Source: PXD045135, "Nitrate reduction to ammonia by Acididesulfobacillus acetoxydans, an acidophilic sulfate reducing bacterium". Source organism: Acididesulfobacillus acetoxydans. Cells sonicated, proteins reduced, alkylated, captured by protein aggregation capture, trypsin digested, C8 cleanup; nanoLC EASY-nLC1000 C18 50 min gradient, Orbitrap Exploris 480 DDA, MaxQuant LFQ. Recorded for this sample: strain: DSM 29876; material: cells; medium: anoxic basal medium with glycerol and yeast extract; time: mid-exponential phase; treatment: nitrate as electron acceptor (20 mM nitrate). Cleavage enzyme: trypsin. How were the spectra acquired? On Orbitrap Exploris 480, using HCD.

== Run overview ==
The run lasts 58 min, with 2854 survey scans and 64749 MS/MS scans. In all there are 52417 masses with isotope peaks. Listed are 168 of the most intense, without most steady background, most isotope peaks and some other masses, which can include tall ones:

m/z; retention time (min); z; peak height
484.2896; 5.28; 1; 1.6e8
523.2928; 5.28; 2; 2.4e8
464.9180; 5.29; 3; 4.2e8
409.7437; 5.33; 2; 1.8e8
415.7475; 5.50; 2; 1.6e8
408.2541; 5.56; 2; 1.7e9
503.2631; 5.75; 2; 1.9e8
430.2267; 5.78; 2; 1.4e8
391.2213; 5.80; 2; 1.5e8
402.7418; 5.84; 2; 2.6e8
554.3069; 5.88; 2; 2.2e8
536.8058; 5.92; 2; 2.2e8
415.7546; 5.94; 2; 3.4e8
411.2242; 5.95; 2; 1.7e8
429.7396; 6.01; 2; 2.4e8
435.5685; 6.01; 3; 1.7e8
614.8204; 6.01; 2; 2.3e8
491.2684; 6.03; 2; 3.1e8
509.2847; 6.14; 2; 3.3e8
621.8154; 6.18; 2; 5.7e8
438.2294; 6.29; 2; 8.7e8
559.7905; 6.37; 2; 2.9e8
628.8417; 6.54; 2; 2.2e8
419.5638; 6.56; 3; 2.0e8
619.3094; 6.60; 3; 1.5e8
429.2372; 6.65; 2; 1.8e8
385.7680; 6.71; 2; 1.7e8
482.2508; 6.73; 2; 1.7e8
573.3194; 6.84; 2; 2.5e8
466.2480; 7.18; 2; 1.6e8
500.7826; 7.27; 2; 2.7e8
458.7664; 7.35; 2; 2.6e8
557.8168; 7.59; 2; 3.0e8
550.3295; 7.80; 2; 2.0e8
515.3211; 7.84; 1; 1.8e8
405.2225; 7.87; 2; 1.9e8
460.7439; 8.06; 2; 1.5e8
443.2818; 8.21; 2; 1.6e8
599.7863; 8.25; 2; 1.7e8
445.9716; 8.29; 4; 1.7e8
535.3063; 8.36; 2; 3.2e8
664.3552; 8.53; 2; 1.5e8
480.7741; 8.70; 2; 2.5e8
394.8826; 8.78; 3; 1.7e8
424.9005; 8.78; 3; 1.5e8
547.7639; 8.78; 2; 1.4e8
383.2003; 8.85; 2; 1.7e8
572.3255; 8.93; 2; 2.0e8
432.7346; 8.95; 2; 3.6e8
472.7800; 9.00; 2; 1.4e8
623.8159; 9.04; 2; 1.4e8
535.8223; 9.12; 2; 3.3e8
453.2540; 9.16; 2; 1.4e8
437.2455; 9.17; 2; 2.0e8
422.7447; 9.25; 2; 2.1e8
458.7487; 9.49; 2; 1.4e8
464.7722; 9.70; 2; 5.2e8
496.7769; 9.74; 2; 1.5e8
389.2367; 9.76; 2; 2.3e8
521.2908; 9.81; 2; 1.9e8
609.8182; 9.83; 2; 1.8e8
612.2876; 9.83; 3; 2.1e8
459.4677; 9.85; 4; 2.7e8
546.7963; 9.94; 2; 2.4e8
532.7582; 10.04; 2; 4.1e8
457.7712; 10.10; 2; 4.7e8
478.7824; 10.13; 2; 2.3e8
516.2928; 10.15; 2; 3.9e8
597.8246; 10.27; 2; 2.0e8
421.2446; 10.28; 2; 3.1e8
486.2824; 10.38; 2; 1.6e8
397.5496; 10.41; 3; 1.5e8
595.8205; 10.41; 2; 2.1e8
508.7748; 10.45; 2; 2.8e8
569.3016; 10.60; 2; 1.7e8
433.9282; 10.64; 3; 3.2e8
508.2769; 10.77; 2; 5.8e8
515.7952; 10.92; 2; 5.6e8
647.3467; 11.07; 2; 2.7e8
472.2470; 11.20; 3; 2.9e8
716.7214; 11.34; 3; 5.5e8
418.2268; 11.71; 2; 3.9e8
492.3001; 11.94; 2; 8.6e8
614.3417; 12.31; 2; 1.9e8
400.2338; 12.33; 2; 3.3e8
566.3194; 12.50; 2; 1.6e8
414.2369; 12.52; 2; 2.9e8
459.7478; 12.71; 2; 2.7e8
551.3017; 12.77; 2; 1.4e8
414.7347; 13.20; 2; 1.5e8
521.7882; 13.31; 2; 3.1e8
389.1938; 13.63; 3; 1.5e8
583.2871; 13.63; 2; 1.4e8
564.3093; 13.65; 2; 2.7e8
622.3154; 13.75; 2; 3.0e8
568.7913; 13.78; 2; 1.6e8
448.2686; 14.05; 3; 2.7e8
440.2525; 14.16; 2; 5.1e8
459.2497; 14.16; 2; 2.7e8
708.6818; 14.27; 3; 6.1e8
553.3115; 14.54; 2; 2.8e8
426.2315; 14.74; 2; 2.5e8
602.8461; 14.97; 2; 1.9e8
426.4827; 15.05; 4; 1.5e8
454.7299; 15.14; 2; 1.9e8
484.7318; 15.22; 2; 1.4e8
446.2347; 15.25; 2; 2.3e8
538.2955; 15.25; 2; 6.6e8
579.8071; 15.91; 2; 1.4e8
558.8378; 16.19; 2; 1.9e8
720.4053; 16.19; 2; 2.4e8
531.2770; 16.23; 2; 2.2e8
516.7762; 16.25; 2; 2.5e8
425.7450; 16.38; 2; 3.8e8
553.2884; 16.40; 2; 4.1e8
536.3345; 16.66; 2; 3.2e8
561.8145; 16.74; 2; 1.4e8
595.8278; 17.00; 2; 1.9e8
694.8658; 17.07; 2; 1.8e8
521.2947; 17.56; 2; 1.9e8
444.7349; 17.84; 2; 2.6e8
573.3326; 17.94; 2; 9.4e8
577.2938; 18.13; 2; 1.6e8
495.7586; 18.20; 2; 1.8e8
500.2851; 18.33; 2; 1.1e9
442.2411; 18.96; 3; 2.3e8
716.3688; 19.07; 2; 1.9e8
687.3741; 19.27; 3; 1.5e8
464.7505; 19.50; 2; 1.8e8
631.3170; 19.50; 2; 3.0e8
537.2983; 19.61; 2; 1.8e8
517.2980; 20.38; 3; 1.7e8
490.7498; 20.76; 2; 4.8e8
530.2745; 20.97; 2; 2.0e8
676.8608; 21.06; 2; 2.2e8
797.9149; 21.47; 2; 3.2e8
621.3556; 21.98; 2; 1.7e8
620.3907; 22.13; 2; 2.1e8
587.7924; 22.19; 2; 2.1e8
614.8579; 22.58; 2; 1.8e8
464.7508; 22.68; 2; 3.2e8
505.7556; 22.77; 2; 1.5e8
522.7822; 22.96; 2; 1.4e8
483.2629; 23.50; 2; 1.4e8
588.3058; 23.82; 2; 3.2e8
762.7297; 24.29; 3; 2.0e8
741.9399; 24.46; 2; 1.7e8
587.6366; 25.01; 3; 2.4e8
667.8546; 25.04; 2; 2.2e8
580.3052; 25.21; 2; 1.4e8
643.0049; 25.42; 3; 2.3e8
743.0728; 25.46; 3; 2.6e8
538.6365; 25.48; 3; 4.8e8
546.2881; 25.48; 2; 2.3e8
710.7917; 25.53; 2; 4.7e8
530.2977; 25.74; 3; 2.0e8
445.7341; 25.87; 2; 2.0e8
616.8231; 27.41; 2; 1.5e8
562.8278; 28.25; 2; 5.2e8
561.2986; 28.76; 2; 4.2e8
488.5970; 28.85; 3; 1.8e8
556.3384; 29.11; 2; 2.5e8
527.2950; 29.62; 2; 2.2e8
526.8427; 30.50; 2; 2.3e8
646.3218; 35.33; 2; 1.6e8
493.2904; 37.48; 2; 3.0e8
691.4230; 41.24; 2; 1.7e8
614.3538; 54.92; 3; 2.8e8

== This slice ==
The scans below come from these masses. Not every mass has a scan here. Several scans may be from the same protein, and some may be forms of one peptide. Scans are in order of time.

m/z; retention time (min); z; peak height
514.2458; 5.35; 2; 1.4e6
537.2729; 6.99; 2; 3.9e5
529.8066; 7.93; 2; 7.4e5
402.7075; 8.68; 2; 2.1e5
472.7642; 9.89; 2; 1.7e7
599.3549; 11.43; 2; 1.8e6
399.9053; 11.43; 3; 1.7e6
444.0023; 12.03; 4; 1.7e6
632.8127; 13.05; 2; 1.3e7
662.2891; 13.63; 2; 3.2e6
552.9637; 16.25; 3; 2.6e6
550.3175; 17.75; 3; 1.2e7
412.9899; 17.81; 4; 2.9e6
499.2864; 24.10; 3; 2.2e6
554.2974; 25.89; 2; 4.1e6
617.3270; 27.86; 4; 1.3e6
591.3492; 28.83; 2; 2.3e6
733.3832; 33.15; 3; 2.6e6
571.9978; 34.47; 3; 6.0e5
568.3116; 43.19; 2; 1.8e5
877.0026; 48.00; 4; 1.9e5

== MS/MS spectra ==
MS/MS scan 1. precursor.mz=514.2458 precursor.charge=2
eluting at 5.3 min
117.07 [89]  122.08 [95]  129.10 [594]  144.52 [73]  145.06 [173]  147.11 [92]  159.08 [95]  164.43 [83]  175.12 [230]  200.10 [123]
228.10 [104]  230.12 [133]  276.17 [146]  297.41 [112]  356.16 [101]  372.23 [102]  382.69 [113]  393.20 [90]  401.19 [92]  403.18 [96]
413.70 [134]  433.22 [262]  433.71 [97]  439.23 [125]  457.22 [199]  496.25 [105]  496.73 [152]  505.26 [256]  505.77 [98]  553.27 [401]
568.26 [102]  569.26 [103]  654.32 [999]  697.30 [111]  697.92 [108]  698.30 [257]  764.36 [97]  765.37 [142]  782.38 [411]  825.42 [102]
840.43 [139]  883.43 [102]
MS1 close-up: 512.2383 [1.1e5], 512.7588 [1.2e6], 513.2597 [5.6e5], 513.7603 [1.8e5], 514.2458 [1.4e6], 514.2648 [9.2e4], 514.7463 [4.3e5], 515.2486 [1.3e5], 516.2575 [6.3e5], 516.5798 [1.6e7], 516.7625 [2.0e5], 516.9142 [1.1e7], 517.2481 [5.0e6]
Best match: SGTQTNYTR
Chance of being right: 0.99
Source protein: Methionyl-tRNA formyltransferase (fmt, A0A8S0X0T5)
Fragment assignments: {"a_2": 117.07, "b_2": 145.06, "int. GT": 159.08, "y_1": 175.12, "b_3-18": 228.10, "int. TQ": 230.12, "y_2": 276.17, "b_4-18": 356.16, "y_6-18(2+)": 382.69, "y_7-18(2+)": 433.22, "y_3": 439.23, "y_4": 553.27, "y_5": 654.32, "y_6-17": 765.37, "y_6": 782.38, "y_7": 883.43}

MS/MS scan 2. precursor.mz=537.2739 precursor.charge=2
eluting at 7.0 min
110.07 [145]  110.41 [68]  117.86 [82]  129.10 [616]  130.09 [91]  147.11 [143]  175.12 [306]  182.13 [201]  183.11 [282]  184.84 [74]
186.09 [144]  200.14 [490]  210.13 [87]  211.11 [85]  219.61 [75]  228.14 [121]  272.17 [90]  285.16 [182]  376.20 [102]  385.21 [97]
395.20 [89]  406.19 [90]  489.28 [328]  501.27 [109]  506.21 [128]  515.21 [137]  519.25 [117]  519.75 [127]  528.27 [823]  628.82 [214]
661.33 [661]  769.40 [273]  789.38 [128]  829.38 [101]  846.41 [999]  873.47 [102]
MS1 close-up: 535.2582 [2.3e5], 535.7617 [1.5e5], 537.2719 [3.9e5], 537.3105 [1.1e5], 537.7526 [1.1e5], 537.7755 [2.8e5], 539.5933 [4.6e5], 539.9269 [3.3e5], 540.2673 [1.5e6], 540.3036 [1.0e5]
Best match: QVGQGDLNSR
Chance of being right: 0.99
Source protein: histidine kinase (DEACI_0137, A0A8S0WVD4)
Fragment assignments: {"y_1": 175.12, "int. GQ": 186.09, "a_2": 200.14, "b_2-18": 210.13, "b_2-17": 211.11, "b_2": 228.14, "b_3": 285.16, "y_7(2+)": 395.20, "y_4": 489.28, "precursor-18(2+)": 528.27, "y_6": 661.33, "y_8": 846.41}

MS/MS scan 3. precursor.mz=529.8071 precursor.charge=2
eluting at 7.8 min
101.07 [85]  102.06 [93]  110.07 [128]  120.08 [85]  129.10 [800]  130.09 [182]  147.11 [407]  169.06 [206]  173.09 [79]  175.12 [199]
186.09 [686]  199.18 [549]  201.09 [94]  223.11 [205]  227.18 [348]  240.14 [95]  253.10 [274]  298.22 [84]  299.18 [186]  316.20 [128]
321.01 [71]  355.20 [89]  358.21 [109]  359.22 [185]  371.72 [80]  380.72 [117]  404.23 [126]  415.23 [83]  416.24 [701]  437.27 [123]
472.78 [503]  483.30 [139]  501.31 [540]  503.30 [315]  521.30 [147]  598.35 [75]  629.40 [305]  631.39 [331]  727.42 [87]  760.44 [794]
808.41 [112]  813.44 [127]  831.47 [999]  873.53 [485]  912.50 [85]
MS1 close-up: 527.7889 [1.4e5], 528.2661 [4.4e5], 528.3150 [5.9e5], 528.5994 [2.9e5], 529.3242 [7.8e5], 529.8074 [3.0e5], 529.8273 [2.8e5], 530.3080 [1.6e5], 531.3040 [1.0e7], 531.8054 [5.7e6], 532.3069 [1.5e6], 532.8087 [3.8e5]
Best match: GQLMKPSAVK
Chance of being right: 0.99
Source protein: Methionyl-tRNA formyltransferase (fmt, A0A8S0X0T5)
Fragment assignments: {"imm(Q)": 101.07, "y_1-18": 129.10, "y_1-17": 130.09, "y_1": 147.11, "b_2-17": 169.06, "b_2": 186.09, "b_3": 299.18, "y_7-18(2+)": 371.72, "y_7(2+)": 380.72, "y_8(2+)": 437.27, "y_5-18": 483.30, "y_5": 501.31, "precursor-17(2+)": 521.30, "y_6": 629.40, "y_7": 760.44, "b_8": 813.44, "y_8": 873.53, "b_9": 912.50}
Likely interfering peptide: LLAEKVQTR, charge 2, m/z 529.33; its peaks: y_1 175.12, b_2 227.18, b_3 298.22, y_3 404.23, y_4 503.30, y_5 631.39, y_7 831.47

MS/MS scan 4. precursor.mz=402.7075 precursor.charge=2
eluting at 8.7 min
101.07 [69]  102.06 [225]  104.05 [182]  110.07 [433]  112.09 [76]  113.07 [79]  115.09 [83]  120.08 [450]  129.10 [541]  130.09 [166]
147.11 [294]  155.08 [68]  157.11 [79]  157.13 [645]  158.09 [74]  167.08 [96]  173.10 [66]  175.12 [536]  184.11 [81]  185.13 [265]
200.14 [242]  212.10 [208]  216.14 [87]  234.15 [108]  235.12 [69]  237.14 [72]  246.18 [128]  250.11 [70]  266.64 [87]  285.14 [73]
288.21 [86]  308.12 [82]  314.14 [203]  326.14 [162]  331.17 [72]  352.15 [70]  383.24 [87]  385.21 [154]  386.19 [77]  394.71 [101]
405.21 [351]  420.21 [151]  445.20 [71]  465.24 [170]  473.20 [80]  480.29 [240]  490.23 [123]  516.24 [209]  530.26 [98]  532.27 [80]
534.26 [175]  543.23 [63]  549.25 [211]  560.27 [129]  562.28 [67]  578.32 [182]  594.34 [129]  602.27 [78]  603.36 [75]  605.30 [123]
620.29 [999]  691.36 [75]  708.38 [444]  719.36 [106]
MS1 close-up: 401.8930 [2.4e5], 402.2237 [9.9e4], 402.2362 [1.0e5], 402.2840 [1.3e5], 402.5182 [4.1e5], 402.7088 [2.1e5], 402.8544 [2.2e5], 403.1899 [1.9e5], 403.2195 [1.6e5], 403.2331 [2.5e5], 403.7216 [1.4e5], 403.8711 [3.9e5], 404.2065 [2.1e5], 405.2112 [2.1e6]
Best match: ALAEMNR
Chance of being right: 0.85
Source protein: Phosphate acetyltransferase (DEACI_0618, A0A8S0WEB2)
Fragment assignments: {"imm(E)": 102.06, "imm(M)": 104.05, "imm(R-17)": 112.09, "y_1-18": 157.11, "a_2": 157.13, "y_1-17": 158.09, "y_1": 175.12, "b_2": 185.13, "b_4": 385.21, "y_3": 420.21, "y_4": 549.25, "y_5-18": 602.27, "y_5": 620.29}

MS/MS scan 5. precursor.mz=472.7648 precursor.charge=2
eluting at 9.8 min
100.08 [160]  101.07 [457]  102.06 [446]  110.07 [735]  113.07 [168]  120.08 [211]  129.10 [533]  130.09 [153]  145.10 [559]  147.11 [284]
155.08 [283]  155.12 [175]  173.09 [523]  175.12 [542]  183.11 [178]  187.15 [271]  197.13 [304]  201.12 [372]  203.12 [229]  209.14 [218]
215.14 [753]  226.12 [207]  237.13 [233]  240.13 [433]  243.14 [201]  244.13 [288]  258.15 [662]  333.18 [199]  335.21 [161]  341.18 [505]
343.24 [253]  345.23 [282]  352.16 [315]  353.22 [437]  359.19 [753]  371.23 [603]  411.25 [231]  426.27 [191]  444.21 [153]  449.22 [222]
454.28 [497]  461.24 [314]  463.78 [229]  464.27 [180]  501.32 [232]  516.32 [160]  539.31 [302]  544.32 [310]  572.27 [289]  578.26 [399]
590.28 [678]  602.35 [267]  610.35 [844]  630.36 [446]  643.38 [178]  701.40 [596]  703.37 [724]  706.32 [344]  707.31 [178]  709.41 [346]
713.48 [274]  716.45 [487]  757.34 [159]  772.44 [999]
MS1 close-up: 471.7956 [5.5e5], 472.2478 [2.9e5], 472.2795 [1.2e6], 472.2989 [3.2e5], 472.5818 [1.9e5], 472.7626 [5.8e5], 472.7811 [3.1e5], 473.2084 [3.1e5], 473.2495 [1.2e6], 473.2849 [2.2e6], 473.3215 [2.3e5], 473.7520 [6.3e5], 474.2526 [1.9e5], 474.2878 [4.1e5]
Best match: ATAAEVINR
Chance of being right: 0.99
Source protein: Stage 0 sporulation protein A homolog (DEACI_2920, A0A8S0X026)
Fragment assignments: {"imm(E)": 102.06, "a_2": 145.10, "b_2-18": 155.08, "b_2": 173.09, "y_1": 175.12, "b_3-18": 226.12, "b_3": 244.13, "b_5": 444.21, "y_4": 501.32, "y_5": 630.36, "y_6": 701.40, "y_7": 772.44}
Likely interfering peptide: HVDPEQVAQHVR, charge 3, m/z 472.25; its peaks: b_2 237.13, b_3 352.16, y_3 411.25, b_4 449.22, y_4 539.31, b_5 578.26, y_5 610.35, b_6 706.32, y_6 709.41

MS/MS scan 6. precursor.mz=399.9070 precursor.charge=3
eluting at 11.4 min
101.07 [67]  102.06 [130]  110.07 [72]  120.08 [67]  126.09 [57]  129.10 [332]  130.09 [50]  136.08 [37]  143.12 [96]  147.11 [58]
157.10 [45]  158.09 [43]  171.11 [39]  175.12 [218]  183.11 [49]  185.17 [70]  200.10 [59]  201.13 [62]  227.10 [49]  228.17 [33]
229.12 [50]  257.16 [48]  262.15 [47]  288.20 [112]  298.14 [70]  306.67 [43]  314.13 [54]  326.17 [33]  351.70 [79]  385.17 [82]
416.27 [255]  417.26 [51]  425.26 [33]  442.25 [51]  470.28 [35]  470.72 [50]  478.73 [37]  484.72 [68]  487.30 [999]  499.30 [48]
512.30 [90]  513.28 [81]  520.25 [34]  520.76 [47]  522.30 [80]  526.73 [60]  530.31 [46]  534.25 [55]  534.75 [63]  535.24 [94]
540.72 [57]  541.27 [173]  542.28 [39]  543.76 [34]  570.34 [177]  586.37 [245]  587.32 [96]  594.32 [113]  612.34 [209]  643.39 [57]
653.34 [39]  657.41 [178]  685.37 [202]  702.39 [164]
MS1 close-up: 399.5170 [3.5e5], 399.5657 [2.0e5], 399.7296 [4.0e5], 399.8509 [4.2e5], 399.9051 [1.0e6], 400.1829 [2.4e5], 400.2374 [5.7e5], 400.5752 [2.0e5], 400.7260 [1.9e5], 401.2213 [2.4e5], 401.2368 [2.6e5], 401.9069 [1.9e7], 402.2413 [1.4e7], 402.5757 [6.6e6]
Best match: VKSPEAVAQLR
Chance of being right: 0.99
Source protein: Methionyl-tRNA formyltransferase (fmt, A0A8S0X0T5)
Fragment assignments: {"imm(Q)": 101.07, "imm(E)": 102.06, "int. AV-28": 143.12, "y_1-17": 158.09, "int. AV": 171.11, "y_1": 175.12, "int. AQ": 200.10, "int. PE": 227.10, "b_2": 228.17, "b_5-18(2+)": 262.15, "y_2": 288.20, "int. PEA": 298.14, "b_6(2+)": 306.67, "int. SPEA": 385.17, "y_3": 416.27, "y_8(2+)": 442.25, "y_4": 487.30, "b_10(2+)": 512.30, "y_5": 586.37, "b_6-18": 594.32, "b_6": 612.34, "y_6": 657.41}

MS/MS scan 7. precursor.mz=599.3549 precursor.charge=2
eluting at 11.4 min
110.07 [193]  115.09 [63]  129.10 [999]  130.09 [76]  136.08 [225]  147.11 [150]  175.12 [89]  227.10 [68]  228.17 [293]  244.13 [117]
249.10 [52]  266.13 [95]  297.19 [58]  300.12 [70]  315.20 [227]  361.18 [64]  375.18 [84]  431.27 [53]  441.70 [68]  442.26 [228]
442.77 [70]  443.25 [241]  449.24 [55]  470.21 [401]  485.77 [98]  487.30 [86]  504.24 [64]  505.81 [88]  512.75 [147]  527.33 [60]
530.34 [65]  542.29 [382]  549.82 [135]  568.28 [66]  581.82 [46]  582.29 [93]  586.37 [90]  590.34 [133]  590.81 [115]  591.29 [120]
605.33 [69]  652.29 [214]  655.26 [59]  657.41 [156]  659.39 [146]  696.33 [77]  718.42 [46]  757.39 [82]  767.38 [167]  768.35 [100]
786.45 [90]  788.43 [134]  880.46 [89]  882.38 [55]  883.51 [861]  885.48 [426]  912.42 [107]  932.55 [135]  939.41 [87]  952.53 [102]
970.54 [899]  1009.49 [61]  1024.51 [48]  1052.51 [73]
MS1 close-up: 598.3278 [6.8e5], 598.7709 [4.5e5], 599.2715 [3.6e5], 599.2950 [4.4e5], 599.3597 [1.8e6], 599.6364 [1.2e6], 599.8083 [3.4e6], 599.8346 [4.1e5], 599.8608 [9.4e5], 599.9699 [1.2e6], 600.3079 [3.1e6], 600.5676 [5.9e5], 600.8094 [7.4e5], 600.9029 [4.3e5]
Same neutral mass as scan 6, in a different charge state and at about the same time. Shared peaks include scan 6's b_2, y_1, y_4, y_5, y_6 and y_8(2+).
Best match: VKSPEAVAQLR
Chance of being right: 0.99
Source protein: Methionyl-tRNA formyltransferase (fmt, A0A8S0X0T5)
Fragment assignments: {"y_1": 175.12, "b_2": 228.17, "b_3-18": 297.19, "b_3": 315.20, "y_8(2+)": 442.26, "y_9(2+)": 485.77, "y_4": 487.30, "y_10(2+)": 549.82, "y_5": 586.37, "y_6": 657.41, "y_7": 786.45, "y_8": 883.51, "y_9-18": 952.53, "y_9": 970.54}
Likely interfering peptide: TGDKYSPYPEEINRK, charge 3, m/z 599.64; its peaks: y_1 147.11, y_4 530.34, b_6 652.29, y_5 659.39, y_6 788.43, y_7 885.48, b_8 912.42

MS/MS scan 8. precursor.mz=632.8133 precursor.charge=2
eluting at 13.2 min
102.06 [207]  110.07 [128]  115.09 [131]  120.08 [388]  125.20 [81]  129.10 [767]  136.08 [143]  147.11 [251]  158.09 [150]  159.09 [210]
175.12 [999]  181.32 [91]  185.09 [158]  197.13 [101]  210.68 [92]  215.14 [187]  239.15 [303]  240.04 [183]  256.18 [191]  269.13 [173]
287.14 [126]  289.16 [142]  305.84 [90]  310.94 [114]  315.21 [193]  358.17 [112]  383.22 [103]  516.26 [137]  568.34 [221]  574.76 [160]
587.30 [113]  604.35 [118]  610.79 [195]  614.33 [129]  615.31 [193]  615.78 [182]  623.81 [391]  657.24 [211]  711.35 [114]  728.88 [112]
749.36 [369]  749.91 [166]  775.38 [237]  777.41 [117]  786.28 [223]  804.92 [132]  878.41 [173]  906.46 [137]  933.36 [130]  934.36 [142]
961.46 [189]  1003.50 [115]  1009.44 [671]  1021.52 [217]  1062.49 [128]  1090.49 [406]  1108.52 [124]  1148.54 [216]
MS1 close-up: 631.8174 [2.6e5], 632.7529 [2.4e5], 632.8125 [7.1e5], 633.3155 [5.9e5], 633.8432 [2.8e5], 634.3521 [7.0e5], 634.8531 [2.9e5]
Best match: VRMETGTWER
Chance of being right: 0.99
Source protein: Cyclic pyranopterin monophosphate synthase (moaC, A0A8S0WX52)
Fragment assignments: {"imm(E)": 102.06, "y_1-17": 158.09, "imm(W)": 159.09, "y_1": 175.12, "b_2-17": 239.15, "b_2": 256.18, "y_2-17": 287.14, "b_4": 516.26, "y_9-17(2+)": 574.76, "precursor-18(2+)": 623.81, "y_6": 749.36, "b_7": 775.38, "y_7": 878.41, "b_8": 961.46, "y_8": 1009.44, "b_9": 1090.49}

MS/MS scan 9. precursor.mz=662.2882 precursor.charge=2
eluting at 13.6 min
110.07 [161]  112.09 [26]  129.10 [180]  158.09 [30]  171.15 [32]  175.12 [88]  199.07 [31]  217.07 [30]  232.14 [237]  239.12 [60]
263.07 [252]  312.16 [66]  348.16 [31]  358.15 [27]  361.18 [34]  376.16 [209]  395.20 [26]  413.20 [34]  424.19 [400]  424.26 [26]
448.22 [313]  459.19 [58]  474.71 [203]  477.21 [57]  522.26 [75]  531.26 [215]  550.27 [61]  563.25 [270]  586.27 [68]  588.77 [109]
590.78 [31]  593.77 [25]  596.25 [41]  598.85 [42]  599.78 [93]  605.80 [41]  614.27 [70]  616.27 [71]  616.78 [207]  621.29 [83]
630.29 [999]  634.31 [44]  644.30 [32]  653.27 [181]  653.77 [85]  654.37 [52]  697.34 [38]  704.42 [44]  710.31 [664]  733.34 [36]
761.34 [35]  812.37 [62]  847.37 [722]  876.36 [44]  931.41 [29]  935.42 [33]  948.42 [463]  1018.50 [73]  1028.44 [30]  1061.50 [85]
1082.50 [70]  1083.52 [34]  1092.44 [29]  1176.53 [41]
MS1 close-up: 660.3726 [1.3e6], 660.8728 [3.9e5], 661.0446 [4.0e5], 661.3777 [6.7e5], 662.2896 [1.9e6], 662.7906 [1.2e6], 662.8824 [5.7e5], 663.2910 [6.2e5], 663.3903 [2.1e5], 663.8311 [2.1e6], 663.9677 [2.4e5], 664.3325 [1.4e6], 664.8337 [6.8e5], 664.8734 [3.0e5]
Best match: M(+15.99)DLTHFDSEGR
Chance of being right: 0.99
Source protein: Cyclic pyranopterin monophosphate synthase (moaC, A0A8S0WX52)
Fragment assignments: {"imm(H)": 110.07, "imm(R-17)": 112.09, "y_1-17": 158.09, "y_1": 175.12, "b_2-64": 199.07, "y_2": 232.14, "int. TH": 239.12, "b_2": 263.07, "b_3-64": 312.16, "a_3": 348.16, "b_3-18": 358.15, "y_3": 361.18, "b_3": 376.16, "b_4-64": 413.20, "y_7(2+)": 424.19, "y_4": 448.22, "b_4-18": 459.19, "y_8(2+)": 474.71, "b_4": 477.21, "y_9(2+)": 531.26, "b_5-64": 550.27, "y_5": 563.25, "a_5": 586.27, "y_10(2+)": 588.77, "b_5-18": 596.25, "b_5": 614.27, "precursor-64(2+)": 630.29, "y_6": 710.31, "b_7-64": 812.37, "y_7": 847.37, "b_7": 876.36, "y_8": 948.42, "b_9-64": 1028.44, "y_9": 1061.50, "b_9": 1092.44, "y_10": 1176.53}

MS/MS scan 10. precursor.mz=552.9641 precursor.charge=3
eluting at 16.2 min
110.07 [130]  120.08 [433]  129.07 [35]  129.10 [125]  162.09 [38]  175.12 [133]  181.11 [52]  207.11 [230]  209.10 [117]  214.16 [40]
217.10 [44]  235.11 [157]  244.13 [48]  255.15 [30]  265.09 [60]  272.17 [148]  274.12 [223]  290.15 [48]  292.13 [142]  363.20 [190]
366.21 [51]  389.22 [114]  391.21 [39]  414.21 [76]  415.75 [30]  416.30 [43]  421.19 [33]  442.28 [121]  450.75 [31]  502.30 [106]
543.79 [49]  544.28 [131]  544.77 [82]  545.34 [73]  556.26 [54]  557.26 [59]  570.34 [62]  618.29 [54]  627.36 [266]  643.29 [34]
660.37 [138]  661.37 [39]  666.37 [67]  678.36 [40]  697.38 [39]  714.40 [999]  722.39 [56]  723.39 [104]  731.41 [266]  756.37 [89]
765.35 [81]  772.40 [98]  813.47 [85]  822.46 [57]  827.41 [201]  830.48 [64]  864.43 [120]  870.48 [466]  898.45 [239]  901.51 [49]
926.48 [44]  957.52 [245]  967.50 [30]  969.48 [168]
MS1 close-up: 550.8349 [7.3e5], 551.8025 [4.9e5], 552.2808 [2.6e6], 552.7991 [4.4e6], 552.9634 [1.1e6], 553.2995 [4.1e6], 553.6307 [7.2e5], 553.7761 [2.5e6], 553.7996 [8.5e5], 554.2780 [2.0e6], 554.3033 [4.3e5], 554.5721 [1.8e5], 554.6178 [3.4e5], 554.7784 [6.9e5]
Best match: IGDRNAEAVADELKR
Chance of being right: 0.99
Source protein: Probable chemoreceptor glutamine deamidase CheD (cheD, A0A8S0W598)
Fragment assignments: {"y_1": 175.12, "y_6(2+)": 366.21, "b_8(2+)": 414.21, "y_7(2+)": 415.75, "y_3": 416.30, "y_4": 545.34, "y_5": 660.37, "y_6-17": 714.40, "y_6": 731.41, "b_7": 756.37, "y_14(2+)": 772.40, "y_7-17": 813.47, "b_8": 827.41, "y_7": 830.48, "y_8": 901.51, "b_9": 926.48}

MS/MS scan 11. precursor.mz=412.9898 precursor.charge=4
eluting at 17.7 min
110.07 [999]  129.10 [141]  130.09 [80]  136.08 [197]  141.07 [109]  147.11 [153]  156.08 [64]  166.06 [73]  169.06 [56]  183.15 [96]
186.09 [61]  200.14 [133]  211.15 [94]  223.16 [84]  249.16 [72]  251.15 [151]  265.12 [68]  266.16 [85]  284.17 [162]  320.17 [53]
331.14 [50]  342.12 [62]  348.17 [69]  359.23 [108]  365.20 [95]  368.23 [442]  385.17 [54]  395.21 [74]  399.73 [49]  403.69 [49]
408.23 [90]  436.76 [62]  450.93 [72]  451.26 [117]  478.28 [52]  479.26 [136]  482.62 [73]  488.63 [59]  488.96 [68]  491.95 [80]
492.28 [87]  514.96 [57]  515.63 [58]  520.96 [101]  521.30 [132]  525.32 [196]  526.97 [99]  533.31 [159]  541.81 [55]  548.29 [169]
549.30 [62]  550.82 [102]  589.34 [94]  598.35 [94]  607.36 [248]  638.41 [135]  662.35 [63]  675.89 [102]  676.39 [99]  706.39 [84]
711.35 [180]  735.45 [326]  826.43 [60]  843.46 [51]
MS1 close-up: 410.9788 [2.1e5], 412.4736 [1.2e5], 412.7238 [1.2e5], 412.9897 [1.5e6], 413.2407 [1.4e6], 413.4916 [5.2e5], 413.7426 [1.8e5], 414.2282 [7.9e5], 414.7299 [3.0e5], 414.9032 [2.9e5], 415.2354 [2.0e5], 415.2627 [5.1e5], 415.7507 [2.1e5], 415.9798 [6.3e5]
Best match: ANLHILDHPLIQHK
Chance of being right: 0.99
Source protein: Uracil phosphoribosyltransferase (upp, A0A8S0W1Q9)
Fragment assignments: {"imm(H)": 110.07, "y_1-18": 129.10, "y_1-17": 130.09, "y_1": 147.11, "b_2-17": 169.06, "int. PL-28": 183.15, "b_2": 186.09, "int. PL": 211.15, "int. LH-28": 223.16, "int. LH": 251.15, "y_2-18": 266.16, "y_2": 284.17, "int. NLH": 365.20, "y_6(2+)": 368.23, "y_3-17": 395.21, "y_7(2+)": 436.76, "y_11(3+)": 450.93, "y_11(3+) isotope": 451.26, "int. NLHI": 478.28, "int. HILD": 479.26, "y_12(3+)": 488.63, "y_12(3+) isotope": 488.96, "y_4": 525.32, "y_9-18(2+)": 541.81, "y_9(2+)": 550.82, "y_10-18(2+)": 598.35, "y_10(2+)": 607.36, "y_5": 638.41, "y_11(2+)": 675.89, "y_6": 735.45}

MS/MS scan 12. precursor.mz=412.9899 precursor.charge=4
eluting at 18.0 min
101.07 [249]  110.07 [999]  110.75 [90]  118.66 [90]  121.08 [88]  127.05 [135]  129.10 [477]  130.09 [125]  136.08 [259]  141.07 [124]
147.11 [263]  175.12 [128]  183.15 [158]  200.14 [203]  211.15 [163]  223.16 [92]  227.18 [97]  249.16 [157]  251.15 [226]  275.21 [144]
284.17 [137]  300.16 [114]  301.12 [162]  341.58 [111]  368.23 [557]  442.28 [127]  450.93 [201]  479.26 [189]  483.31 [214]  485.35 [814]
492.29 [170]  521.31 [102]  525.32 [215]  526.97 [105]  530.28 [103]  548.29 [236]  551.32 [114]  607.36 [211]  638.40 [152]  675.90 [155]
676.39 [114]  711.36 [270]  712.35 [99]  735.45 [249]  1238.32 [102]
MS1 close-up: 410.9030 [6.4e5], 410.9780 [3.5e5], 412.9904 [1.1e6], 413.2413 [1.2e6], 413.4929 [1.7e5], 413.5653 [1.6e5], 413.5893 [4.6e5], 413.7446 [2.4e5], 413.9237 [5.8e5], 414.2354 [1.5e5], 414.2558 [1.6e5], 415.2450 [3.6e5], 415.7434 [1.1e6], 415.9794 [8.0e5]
The same precursor as scan 11 and at about the same time. The peaks in common include scan 11's y_1, y_2, y_4, y_5, y_6, y_6(2+), y_10(2+) and y_11(3+).
Best match: ANLHILDHPLIQHK
Chance of being right: 0.99
Source protein: Uracil phosphoribosyltransferase (upp, A0A8S0W1Q9)
Fragment assignments: {"imm(Q)": 101.07, "imm(H)": 110.07, "y_1-18": 129.10, "y_1-17": 130.09, "y_1": 147.11, "y_2": 284.17, "y_6(2+)": 368.23, "y_11(3+)": 450.93, "int. HILD": 479.26, "y_4": 525.32, "y_10(2+)": 607.36, "y_5": 638.40, "y_6": 735.45}

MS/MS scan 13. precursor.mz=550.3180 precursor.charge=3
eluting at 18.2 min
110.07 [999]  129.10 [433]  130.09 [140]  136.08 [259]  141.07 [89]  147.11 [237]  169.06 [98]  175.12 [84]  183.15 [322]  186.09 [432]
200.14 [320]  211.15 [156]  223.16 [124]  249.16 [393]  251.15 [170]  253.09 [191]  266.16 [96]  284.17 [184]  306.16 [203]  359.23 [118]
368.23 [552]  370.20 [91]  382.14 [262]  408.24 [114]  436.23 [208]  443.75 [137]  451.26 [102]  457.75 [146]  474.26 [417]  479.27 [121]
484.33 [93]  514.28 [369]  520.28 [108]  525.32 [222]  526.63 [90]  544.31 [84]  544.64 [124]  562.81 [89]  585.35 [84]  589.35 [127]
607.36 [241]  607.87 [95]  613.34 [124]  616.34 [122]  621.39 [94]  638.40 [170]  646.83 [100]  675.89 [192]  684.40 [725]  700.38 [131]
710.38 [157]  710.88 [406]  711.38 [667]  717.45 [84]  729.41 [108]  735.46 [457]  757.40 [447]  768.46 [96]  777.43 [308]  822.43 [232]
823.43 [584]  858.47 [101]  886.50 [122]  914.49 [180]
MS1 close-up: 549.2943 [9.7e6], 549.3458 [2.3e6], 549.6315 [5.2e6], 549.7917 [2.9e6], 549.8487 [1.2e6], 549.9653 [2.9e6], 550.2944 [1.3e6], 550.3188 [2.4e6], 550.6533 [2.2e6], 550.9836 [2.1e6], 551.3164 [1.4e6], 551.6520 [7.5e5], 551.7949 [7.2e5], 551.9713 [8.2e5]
Same neutral mass as scan 12, in a different charge state and at about the same time. The peaks in common include scan 12's y_1, y_2, y_4, y_5, y_6, y_6(2+) and y_10(2+).
Best match: ANLHILDHPLIQHK
Chance of being right: 0.99
Source protein: Uracil phosphoribosyltransferase (upp, A0A8S0W1Q9)
Fragment assignments: {"imm(H)": 110.07, "y_1-18": 129.10, "y_1-17": 130.09, "y_1": 147.11, "b_2-17": 169.06, "b_2": 186.09, "y_2-18": 266.16, "y_2": 284.17, "y_6(2+)": 368.23, "a_4": 408.24, "b_4": 436.23, "b_8(2+)": 457.75, "int. HILD": 479.27, "y_4": 525.32, "precursor-18(3+)": 544.31, "precursor-17(3+)": 544.64, "b_10(2+)": 562.81, "int. PLIQH": 589.35, "y_10(2+)": 607.36, "y_5": 638.40, "y_11(2+)": 675.89, "y_6": 735.46, "b_7": 777.43, "a_8": 886.50, "b_8": 914.49}
Likely interfering peptide: RTGAQVSGPIPLPTEK, charge 3, m/z 550.98; its peaks: y_4 474.26, b_5 514.28, b_6 613.34, y_6 684.40, b_8 757.40

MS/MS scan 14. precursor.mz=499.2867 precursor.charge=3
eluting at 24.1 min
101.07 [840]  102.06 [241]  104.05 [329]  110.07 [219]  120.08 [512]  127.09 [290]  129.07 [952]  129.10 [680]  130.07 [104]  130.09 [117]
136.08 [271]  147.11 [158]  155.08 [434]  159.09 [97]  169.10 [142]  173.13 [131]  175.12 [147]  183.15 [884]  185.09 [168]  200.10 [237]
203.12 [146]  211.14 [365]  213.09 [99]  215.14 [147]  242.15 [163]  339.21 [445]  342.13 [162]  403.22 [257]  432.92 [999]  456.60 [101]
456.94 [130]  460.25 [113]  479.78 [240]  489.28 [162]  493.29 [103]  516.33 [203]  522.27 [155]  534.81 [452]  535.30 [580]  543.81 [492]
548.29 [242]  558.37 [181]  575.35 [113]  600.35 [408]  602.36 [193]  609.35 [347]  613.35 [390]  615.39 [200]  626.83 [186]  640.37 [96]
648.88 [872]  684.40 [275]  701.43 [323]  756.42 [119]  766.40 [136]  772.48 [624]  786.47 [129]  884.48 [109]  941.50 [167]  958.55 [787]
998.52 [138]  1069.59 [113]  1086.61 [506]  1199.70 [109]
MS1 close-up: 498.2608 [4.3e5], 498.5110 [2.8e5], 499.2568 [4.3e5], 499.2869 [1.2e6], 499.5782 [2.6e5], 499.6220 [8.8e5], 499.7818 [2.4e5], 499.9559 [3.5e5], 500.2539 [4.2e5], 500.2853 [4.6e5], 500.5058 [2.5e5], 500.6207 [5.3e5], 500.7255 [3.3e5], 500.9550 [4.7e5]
Best match: GAAPIQWAVIRGEK
Chance of being right: 0.99
Source protein: Methionyl-tRNA formyltransferase (fmt, A0A8S0X0T5)
Fragment assignments: {"a_2": 101.07, "imm(E)": 102.06, "b_2": 129.07, "y_1-18": 129.10, "y_2-17(2+)": 130.07, "y_1-17": 130.09, "y_1": 147.11, "imm(W)": 159.09, "int. AP": 169.10, "int. PI-28": 183.15, "b_3": 200.10, "int. PI": 211.14, "int. IQ": 242.15, "int. PIQ": 339.21, "y_11(3+)": 432.92, "y_12(3+)": 456.60, "y_12(3+) isotope": 456.94, "y_8(2+)": 479.78, "y_4": 489.28, "precursor-18(3+)": 493.29, "y_9-18(2+)": 534.81, "y_9-17(2+)": 535.30, "y_9(2+)": 543.81, "y_10(2+)": 600.35, "y_5": 602.36, "y_11-17(2+)": 640.37, "y_11(2+)": 648.88, "y_12(2+)": 684.40, "y_6": 701.43, "y_7": 772.48, "y_8": 958.55, "y_9-17": 1069.59, "y_9": 1086.61, "y_10": 1199.70}
Likely interfering peptide: VWDPGGGAFPSHLR, charge 3, m/z 499.26; its peaks: y_1 175.12, y_5 609.35, y_6 756.42, y_8 884.48, y_9 941.50, y_10 998.52

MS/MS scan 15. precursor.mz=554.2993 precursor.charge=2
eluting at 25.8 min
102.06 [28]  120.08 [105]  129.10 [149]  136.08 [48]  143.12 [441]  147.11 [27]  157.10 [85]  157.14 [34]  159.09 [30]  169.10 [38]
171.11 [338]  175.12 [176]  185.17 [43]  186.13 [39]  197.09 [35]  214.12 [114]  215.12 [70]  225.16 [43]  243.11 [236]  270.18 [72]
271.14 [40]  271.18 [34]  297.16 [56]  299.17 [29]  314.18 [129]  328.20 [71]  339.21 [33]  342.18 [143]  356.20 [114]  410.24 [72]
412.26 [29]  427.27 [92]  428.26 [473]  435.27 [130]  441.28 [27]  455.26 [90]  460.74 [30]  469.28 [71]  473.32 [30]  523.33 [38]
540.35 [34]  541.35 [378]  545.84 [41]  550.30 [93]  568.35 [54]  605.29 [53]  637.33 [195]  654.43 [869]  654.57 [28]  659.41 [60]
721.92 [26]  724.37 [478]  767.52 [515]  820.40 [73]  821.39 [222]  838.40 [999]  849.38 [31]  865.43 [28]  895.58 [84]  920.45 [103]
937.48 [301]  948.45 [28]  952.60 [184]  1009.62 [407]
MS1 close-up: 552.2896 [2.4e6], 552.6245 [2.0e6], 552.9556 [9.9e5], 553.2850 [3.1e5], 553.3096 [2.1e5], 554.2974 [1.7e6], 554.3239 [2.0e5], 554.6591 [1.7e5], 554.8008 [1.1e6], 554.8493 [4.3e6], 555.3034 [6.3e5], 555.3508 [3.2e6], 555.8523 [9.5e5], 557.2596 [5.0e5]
Best match: GLVNSSDFLR
Chance of being right: 0.99
Source protein: Phosphate acetyltransferase (DEACI_0618, A0A8S0WEB2)
Fragment assignments: {"imm(F)": 120.08, "a_2": 143.12, "b_2": 171.11, "y_1": 175.12, "b_3": 270.18, "y_2-17": 271.18, "y_3": 435.27, "y_4": 550.30, "y_5": 637.33, "y_6": 724.37, "y_7-18": 820.40, "y_7-17": 821.39, "y_7": 838.40, "y_8-17": 920.45, "y_8": 937.48}
Likely interfering peptide: VGGGAILLPGVR, charge 2, m/z 554.85; its peaks: b_2 157.10, b_3 214.12, b_4 271.14, b_5 342.18, y_4 428.26, b_6 455.26, y_5 541.35, b_7 568.35, y_6 654.43, y_7 767.52, y_9 895.58, y_10 952.60, y_11 1009.62

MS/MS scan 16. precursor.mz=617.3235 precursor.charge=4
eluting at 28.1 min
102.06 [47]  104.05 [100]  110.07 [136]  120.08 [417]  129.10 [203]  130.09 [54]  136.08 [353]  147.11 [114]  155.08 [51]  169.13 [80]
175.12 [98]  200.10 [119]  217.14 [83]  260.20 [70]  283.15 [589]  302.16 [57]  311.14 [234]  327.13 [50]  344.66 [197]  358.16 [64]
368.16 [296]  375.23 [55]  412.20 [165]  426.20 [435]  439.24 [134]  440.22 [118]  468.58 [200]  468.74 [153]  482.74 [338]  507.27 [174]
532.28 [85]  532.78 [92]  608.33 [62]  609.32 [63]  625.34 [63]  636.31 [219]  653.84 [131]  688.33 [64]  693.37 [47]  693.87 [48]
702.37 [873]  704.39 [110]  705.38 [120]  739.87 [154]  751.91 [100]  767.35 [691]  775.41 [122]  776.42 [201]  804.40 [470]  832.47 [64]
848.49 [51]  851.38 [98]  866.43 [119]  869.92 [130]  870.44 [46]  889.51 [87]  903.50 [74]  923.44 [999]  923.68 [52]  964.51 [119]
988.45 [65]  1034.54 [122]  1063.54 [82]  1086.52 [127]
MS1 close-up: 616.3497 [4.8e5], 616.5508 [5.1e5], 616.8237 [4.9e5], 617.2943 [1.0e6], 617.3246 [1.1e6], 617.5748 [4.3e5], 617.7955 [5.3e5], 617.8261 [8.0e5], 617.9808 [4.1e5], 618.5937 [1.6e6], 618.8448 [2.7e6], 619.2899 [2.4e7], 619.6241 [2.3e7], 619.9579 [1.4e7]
Best match: HLNEHGYIVPGLGDAGDRLFGTK
Chance of being right: 0.90
Source protein: Uracil phosphoribosyltransferase (upp, A0A8S0W1Q9)
Fragment assignments: {"imm(E)": 102.06, "imm(H)": 110.07, "imm(F)": 120.08, "y_1-18": 129.10, "y_1-17": 130.09, "imm(Y)": 136.08, "y_1": 147.11, "b_6(2+)": 344.66, "b_7(2+)": 426.20, "int. PGLGD": 440.22, "y_14(3+)": 468.58, "b_8(2+)": 482.74, "b_9(2+)": 532.28, "b_9(2+) isotope": 532.78, "b_11(2+)": 609.32, "y_12(2+)": 625.34, "y_13(2+)": 653.84, "b_6": 688.33, "y_14-18(2+)": 693.37, "y_14-17(2+)": 693.87, "y_14(2+)": 702.37, "y_15(2+)": 751.91, "b_7": 851.38, "y_9": 964.51, "b_9": 1063.54}
Likely interfering peptide: FYGVMEGQFR, charge 2, m/z 617.29; its peaks: y_1 175.12, b_2 311.14, b_3 368.16, y_4 507.27, y_5 636.31, y_6 767.35, y_7 866.43, y_8 923.44

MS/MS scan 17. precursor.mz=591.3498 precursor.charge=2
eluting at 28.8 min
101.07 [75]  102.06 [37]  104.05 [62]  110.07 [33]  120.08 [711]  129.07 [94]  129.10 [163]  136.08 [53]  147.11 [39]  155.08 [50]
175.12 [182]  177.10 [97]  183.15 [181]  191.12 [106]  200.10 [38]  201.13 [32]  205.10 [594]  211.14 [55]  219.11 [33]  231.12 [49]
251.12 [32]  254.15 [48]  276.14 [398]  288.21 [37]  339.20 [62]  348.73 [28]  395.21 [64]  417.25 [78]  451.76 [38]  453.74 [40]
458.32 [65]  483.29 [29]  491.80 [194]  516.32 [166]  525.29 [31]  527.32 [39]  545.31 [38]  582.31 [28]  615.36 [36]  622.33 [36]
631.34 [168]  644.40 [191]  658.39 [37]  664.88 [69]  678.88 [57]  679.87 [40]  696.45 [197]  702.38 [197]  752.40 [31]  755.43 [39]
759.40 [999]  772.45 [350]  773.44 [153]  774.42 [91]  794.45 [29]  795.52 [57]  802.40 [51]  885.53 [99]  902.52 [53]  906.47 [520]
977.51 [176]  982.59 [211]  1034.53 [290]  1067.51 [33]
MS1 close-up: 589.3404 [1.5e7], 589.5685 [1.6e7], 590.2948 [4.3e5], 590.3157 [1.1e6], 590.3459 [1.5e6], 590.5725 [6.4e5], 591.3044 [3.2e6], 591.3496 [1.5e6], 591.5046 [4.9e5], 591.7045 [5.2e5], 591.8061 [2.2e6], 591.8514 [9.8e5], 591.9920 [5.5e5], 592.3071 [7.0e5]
Relative to scan 14, this peptide measures about 314.15 Da lighter. The peaks in common include that scan's b_2 and b_3. Moved by the same mass: scan 14's y_5 to 288.21 (y_2 here), y_7 to 458.32 (y_4 here), y_8 to 644.40 (y_5 here), y_9 to 772.45 (y_6 here), y_10 to 885.53 (y_7 here).
Best match: GAAPIQWAVIR
Chance of being right: 0.99
Source protein: Methionyl-tRNA formyltransferase (fmt, A0A8S0X0T5)
Fragment assignments: {"a_2": 101.07, "b_2": 129.07, "y_1": 175.12, "b_3": 200.10, "y_2": 288.21, "y_4": 458.32, "y_8-17(2+)": 483.29, "y_8(2+)": 491.80, "y_9(2+)": 527.32, "y_5": 644.40, "y_6-17": 755.43, "y_6": 772.45, "y_7": 885.53, "y_8": 982.59}
Likely interfering peptide: FGAFGADVLER, charge 2, m/z 591.31; its peaks: b_2 205.10, b_3 276.14, y_3 417.25, y_4 516.32, y_5 631.34, y_6 702.38, y_7 759.40, y_8 906.47, y_9 977.51, y_10 1034.53

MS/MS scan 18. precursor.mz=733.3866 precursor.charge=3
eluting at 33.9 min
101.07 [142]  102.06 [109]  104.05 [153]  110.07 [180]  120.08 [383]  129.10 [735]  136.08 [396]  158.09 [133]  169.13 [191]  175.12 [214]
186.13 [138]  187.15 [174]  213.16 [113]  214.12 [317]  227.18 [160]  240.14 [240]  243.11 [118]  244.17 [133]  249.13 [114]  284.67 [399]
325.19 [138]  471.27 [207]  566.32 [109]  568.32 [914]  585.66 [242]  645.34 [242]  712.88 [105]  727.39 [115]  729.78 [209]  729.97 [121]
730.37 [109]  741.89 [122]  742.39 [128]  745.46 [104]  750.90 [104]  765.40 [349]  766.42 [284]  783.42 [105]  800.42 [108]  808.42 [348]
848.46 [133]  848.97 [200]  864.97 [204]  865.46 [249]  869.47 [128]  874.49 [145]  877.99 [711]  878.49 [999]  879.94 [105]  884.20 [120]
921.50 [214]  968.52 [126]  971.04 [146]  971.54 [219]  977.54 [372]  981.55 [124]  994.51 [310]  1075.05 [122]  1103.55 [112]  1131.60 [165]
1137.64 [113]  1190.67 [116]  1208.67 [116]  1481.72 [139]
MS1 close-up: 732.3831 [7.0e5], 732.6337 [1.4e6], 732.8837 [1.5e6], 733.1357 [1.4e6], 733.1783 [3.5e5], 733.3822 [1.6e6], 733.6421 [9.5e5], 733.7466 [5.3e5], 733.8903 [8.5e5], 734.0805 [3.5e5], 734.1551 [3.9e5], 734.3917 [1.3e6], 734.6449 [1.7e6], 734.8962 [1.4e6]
Best match: no confident match

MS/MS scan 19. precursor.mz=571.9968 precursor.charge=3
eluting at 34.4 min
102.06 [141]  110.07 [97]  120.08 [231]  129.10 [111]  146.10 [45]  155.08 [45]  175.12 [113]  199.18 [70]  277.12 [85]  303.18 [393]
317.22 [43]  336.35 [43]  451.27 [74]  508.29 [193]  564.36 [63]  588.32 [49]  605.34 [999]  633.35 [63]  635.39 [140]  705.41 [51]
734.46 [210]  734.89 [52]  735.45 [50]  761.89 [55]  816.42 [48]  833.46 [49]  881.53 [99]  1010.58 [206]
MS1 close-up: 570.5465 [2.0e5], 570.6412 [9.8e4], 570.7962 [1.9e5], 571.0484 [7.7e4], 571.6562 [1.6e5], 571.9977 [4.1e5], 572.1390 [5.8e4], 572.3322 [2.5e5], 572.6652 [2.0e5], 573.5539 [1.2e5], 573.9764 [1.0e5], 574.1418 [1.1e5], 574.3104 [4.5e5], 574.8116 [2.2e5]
Best match: LLSHLAVFEVPGYLR
Chance of being right: 0.99
Source protein: Phosphate acetyltransferase (DEACI_0618, A0A8S0WEB2)
Fragment assignments: {"imm(E)": 102.06, "imm(H)": 110.07, "imm(F)": 120.08, "int. PG": 155.08, "y_1": 175.12, "a_2": 199.18, "int. FE": 277.12, "y_5(2+)": 303.18, "b_4": 451.27, "y_4": 508.29, "b_5": 564.36, "y_5-17": 588.32, "y_5": 605.34, "b_6": 635.39, "b_7": 734.46, "y_7-17": 816.42, "y_7": 833.46, "b_8": 881.53, "b_9": 1010.58}

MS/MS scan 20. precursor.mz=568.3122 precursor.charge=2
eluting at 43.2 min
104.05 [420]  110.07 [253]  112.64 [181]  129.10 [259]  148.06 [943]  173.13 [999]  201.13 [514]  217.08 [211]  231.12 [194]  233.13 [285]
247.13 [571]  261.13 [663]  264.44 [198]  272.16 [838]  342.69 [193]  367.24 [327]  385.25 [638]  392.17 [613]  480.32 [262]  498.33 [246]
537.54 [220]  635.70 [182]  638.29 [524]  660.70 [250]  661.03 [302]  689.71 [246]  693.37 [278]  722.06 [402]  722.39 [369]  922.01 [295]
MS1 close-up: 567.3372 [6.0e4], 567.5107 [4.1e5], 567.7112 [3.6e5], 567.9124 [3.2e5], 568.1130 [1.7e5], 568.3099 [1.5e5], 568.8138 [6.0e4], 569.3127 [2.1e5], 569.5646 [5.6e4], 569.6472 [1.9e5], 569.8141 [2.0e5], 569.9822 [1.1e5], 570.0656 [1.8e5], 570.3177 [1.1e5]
Best match: SIALLPYMVE
Chance of being right: 0.99
Source protein: Small ribosomal subunit protein bS18 (rpsR, A0A8S0W1R9)
Fragment assignments: {"imm(M)": 104.05, "y_1": 148.06, "a_2": 173.13, "b_2": 201.13, "int. MV": 231.12, "int. PY-28": 233.13, "y_2": 247.13, "int. PY": 261.13, "b_3": 272.16, "b_4-18": 367.24, "b_4": 385.25, "int. PYM": 392.17, "b_5-18": 480.32, "b_5": 498.33, "y_5": 638.29}

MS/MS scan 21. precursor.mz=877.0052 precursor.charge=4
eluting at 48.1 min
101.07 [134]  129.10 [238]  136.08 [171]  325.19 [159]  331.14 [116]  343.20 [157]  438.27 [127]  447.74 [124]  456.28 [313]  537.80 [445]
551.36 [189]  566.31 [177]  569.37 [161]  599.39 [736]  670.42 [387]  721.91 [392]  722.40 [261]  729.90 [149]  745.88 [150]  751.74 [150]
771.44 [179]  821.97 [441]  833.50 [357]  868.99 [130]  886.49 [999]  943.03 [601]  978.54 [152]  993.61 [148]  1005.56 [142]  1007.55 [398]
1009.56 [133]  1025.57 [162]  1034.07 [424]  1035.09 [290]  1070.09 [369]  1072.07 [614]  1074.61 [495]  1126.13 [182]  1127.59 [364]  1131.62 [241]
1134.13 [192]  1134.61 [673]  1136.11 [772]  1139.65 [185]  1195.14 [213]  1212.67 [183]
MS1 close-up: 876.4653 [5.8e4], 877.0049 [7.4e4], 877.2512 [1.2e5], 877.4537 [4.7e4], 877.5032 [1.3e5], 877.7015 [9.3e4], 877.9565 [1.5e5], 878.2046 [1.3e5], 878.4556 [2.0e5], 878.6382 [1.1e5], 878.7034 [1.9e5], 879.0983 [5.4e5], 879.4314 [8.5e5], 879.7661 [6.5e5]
Best match: LGATLLLDTLAGVEAGTVRPVPQTGPGSYAPLLTR
Chance of being right: 0.90
Source protein: Methionyl-tRNA formyltransferase (fmt, A0A8S0X0T5)
Fragment assignments: {"imm(Q)": 101.07, "imm(Y)": 136.08, "b_4-18": 325.19, "b_4": 343.20, "b_5-18": 438.27, "b_5": 456.28, "y_10(2+)": 537.80, "b_6-18": 551.36, "y_11(2+)": 566.31, "b_6": 569.37, "y_5": 599.39, "y_6": 670.42, "y_7": 833.50, "b_10-18": 993.61, "y_19(2+)": 1005.56, "y_20-17(2+)": 1025.57, "y_20(2+)": 1034.07, "y_10": 1074.61, "y_11": 1131.62, "b_12": 1139.65}

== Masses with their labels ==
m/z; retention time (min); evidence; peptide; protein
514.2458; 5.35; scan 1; SGTQTNYTR; fmt
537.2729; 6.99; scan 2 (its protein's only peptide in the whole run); QVGQGDLNSR; histidine kinase (A0A8S0WVD4) (rests on one peptide)
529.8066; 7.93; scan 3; GQLMKPSAVK; fmt
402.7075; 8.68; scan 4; ALAEMNR; Phosphate acetyltransferase (A0A8S0WEB2)
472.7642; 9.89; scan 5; ATAAEVINR; Stage 0 sporulation protein A homolog (A0A8S0X026)
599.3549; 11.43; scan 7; VKSPEAVAQLR; fmt
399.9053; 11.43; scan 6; VKSPEAVAQLR; fmt
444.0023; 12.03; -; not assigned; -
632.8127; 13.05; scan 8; VRMETGTWER; moaC
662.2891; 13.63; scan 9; M(+15.99)DLTHFDSEGR; moaC
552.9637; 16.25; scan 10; IGDRNAEAVADELKR; cheD
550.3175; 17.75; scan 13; ANLHILDHPLIQHK; upp
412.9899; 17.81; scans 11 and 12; ANLHILDHPLIQHK; upp
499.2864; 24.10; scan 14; GAAPIQWAVIRGEK; fmt
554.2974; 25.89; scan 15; GLVNSSDFLR; Phosphate acetyltransferase (A0A8S0WEB2)
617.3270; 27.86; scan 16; HLNEHGYIVPGLGDAGDRLFGTK; upp
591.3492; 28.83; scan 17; GAAPIQWAVIR; fmt
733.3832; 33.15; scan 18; not assigned; -
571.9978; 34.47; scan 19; LLSHLAVFEVPGYLR; Phosphate acetyltransferase (A0A8S0WEB2)
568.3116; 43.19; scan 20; SIALLPYMVE; rpsR
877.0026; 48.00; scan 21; LGATLLLDTLAGVEAGTVRPVPQTGPGSYAPLLTR; fmt

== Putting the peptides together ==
- Scans 1, 3, 6, 7, 14, 17 and 21: 6 peptides of Methionyl-tRNA formyltransferase (fmt, A0A8S0X0T5). These scans cover residues 40-49, 65-75, 116-129, 171-205 and 283-291 of its 381 residues.
- Scans 4, 15 and 19: 3 peptides of Phosphate acetyltransferase (DEACI_0618, A0A8S0WEB2). These scans cover residues 99-108, 122-136 and 196-202 of its 309 residues.
- Scans 8 and 9: 2 peptides of Cyclic pyranopterin monophosphate synthase (moaC, A0A8S0WX52). These scans cover residues 1-11 and 33-42 of its 161 residues.
- Scans 11, 12, 13 and 16: 2 peptides of Uracil phosphoribosyltransferase (upp, A0A8S0W1Q9). These scans cover residues 2-15 and 187-209 of its 209 residues.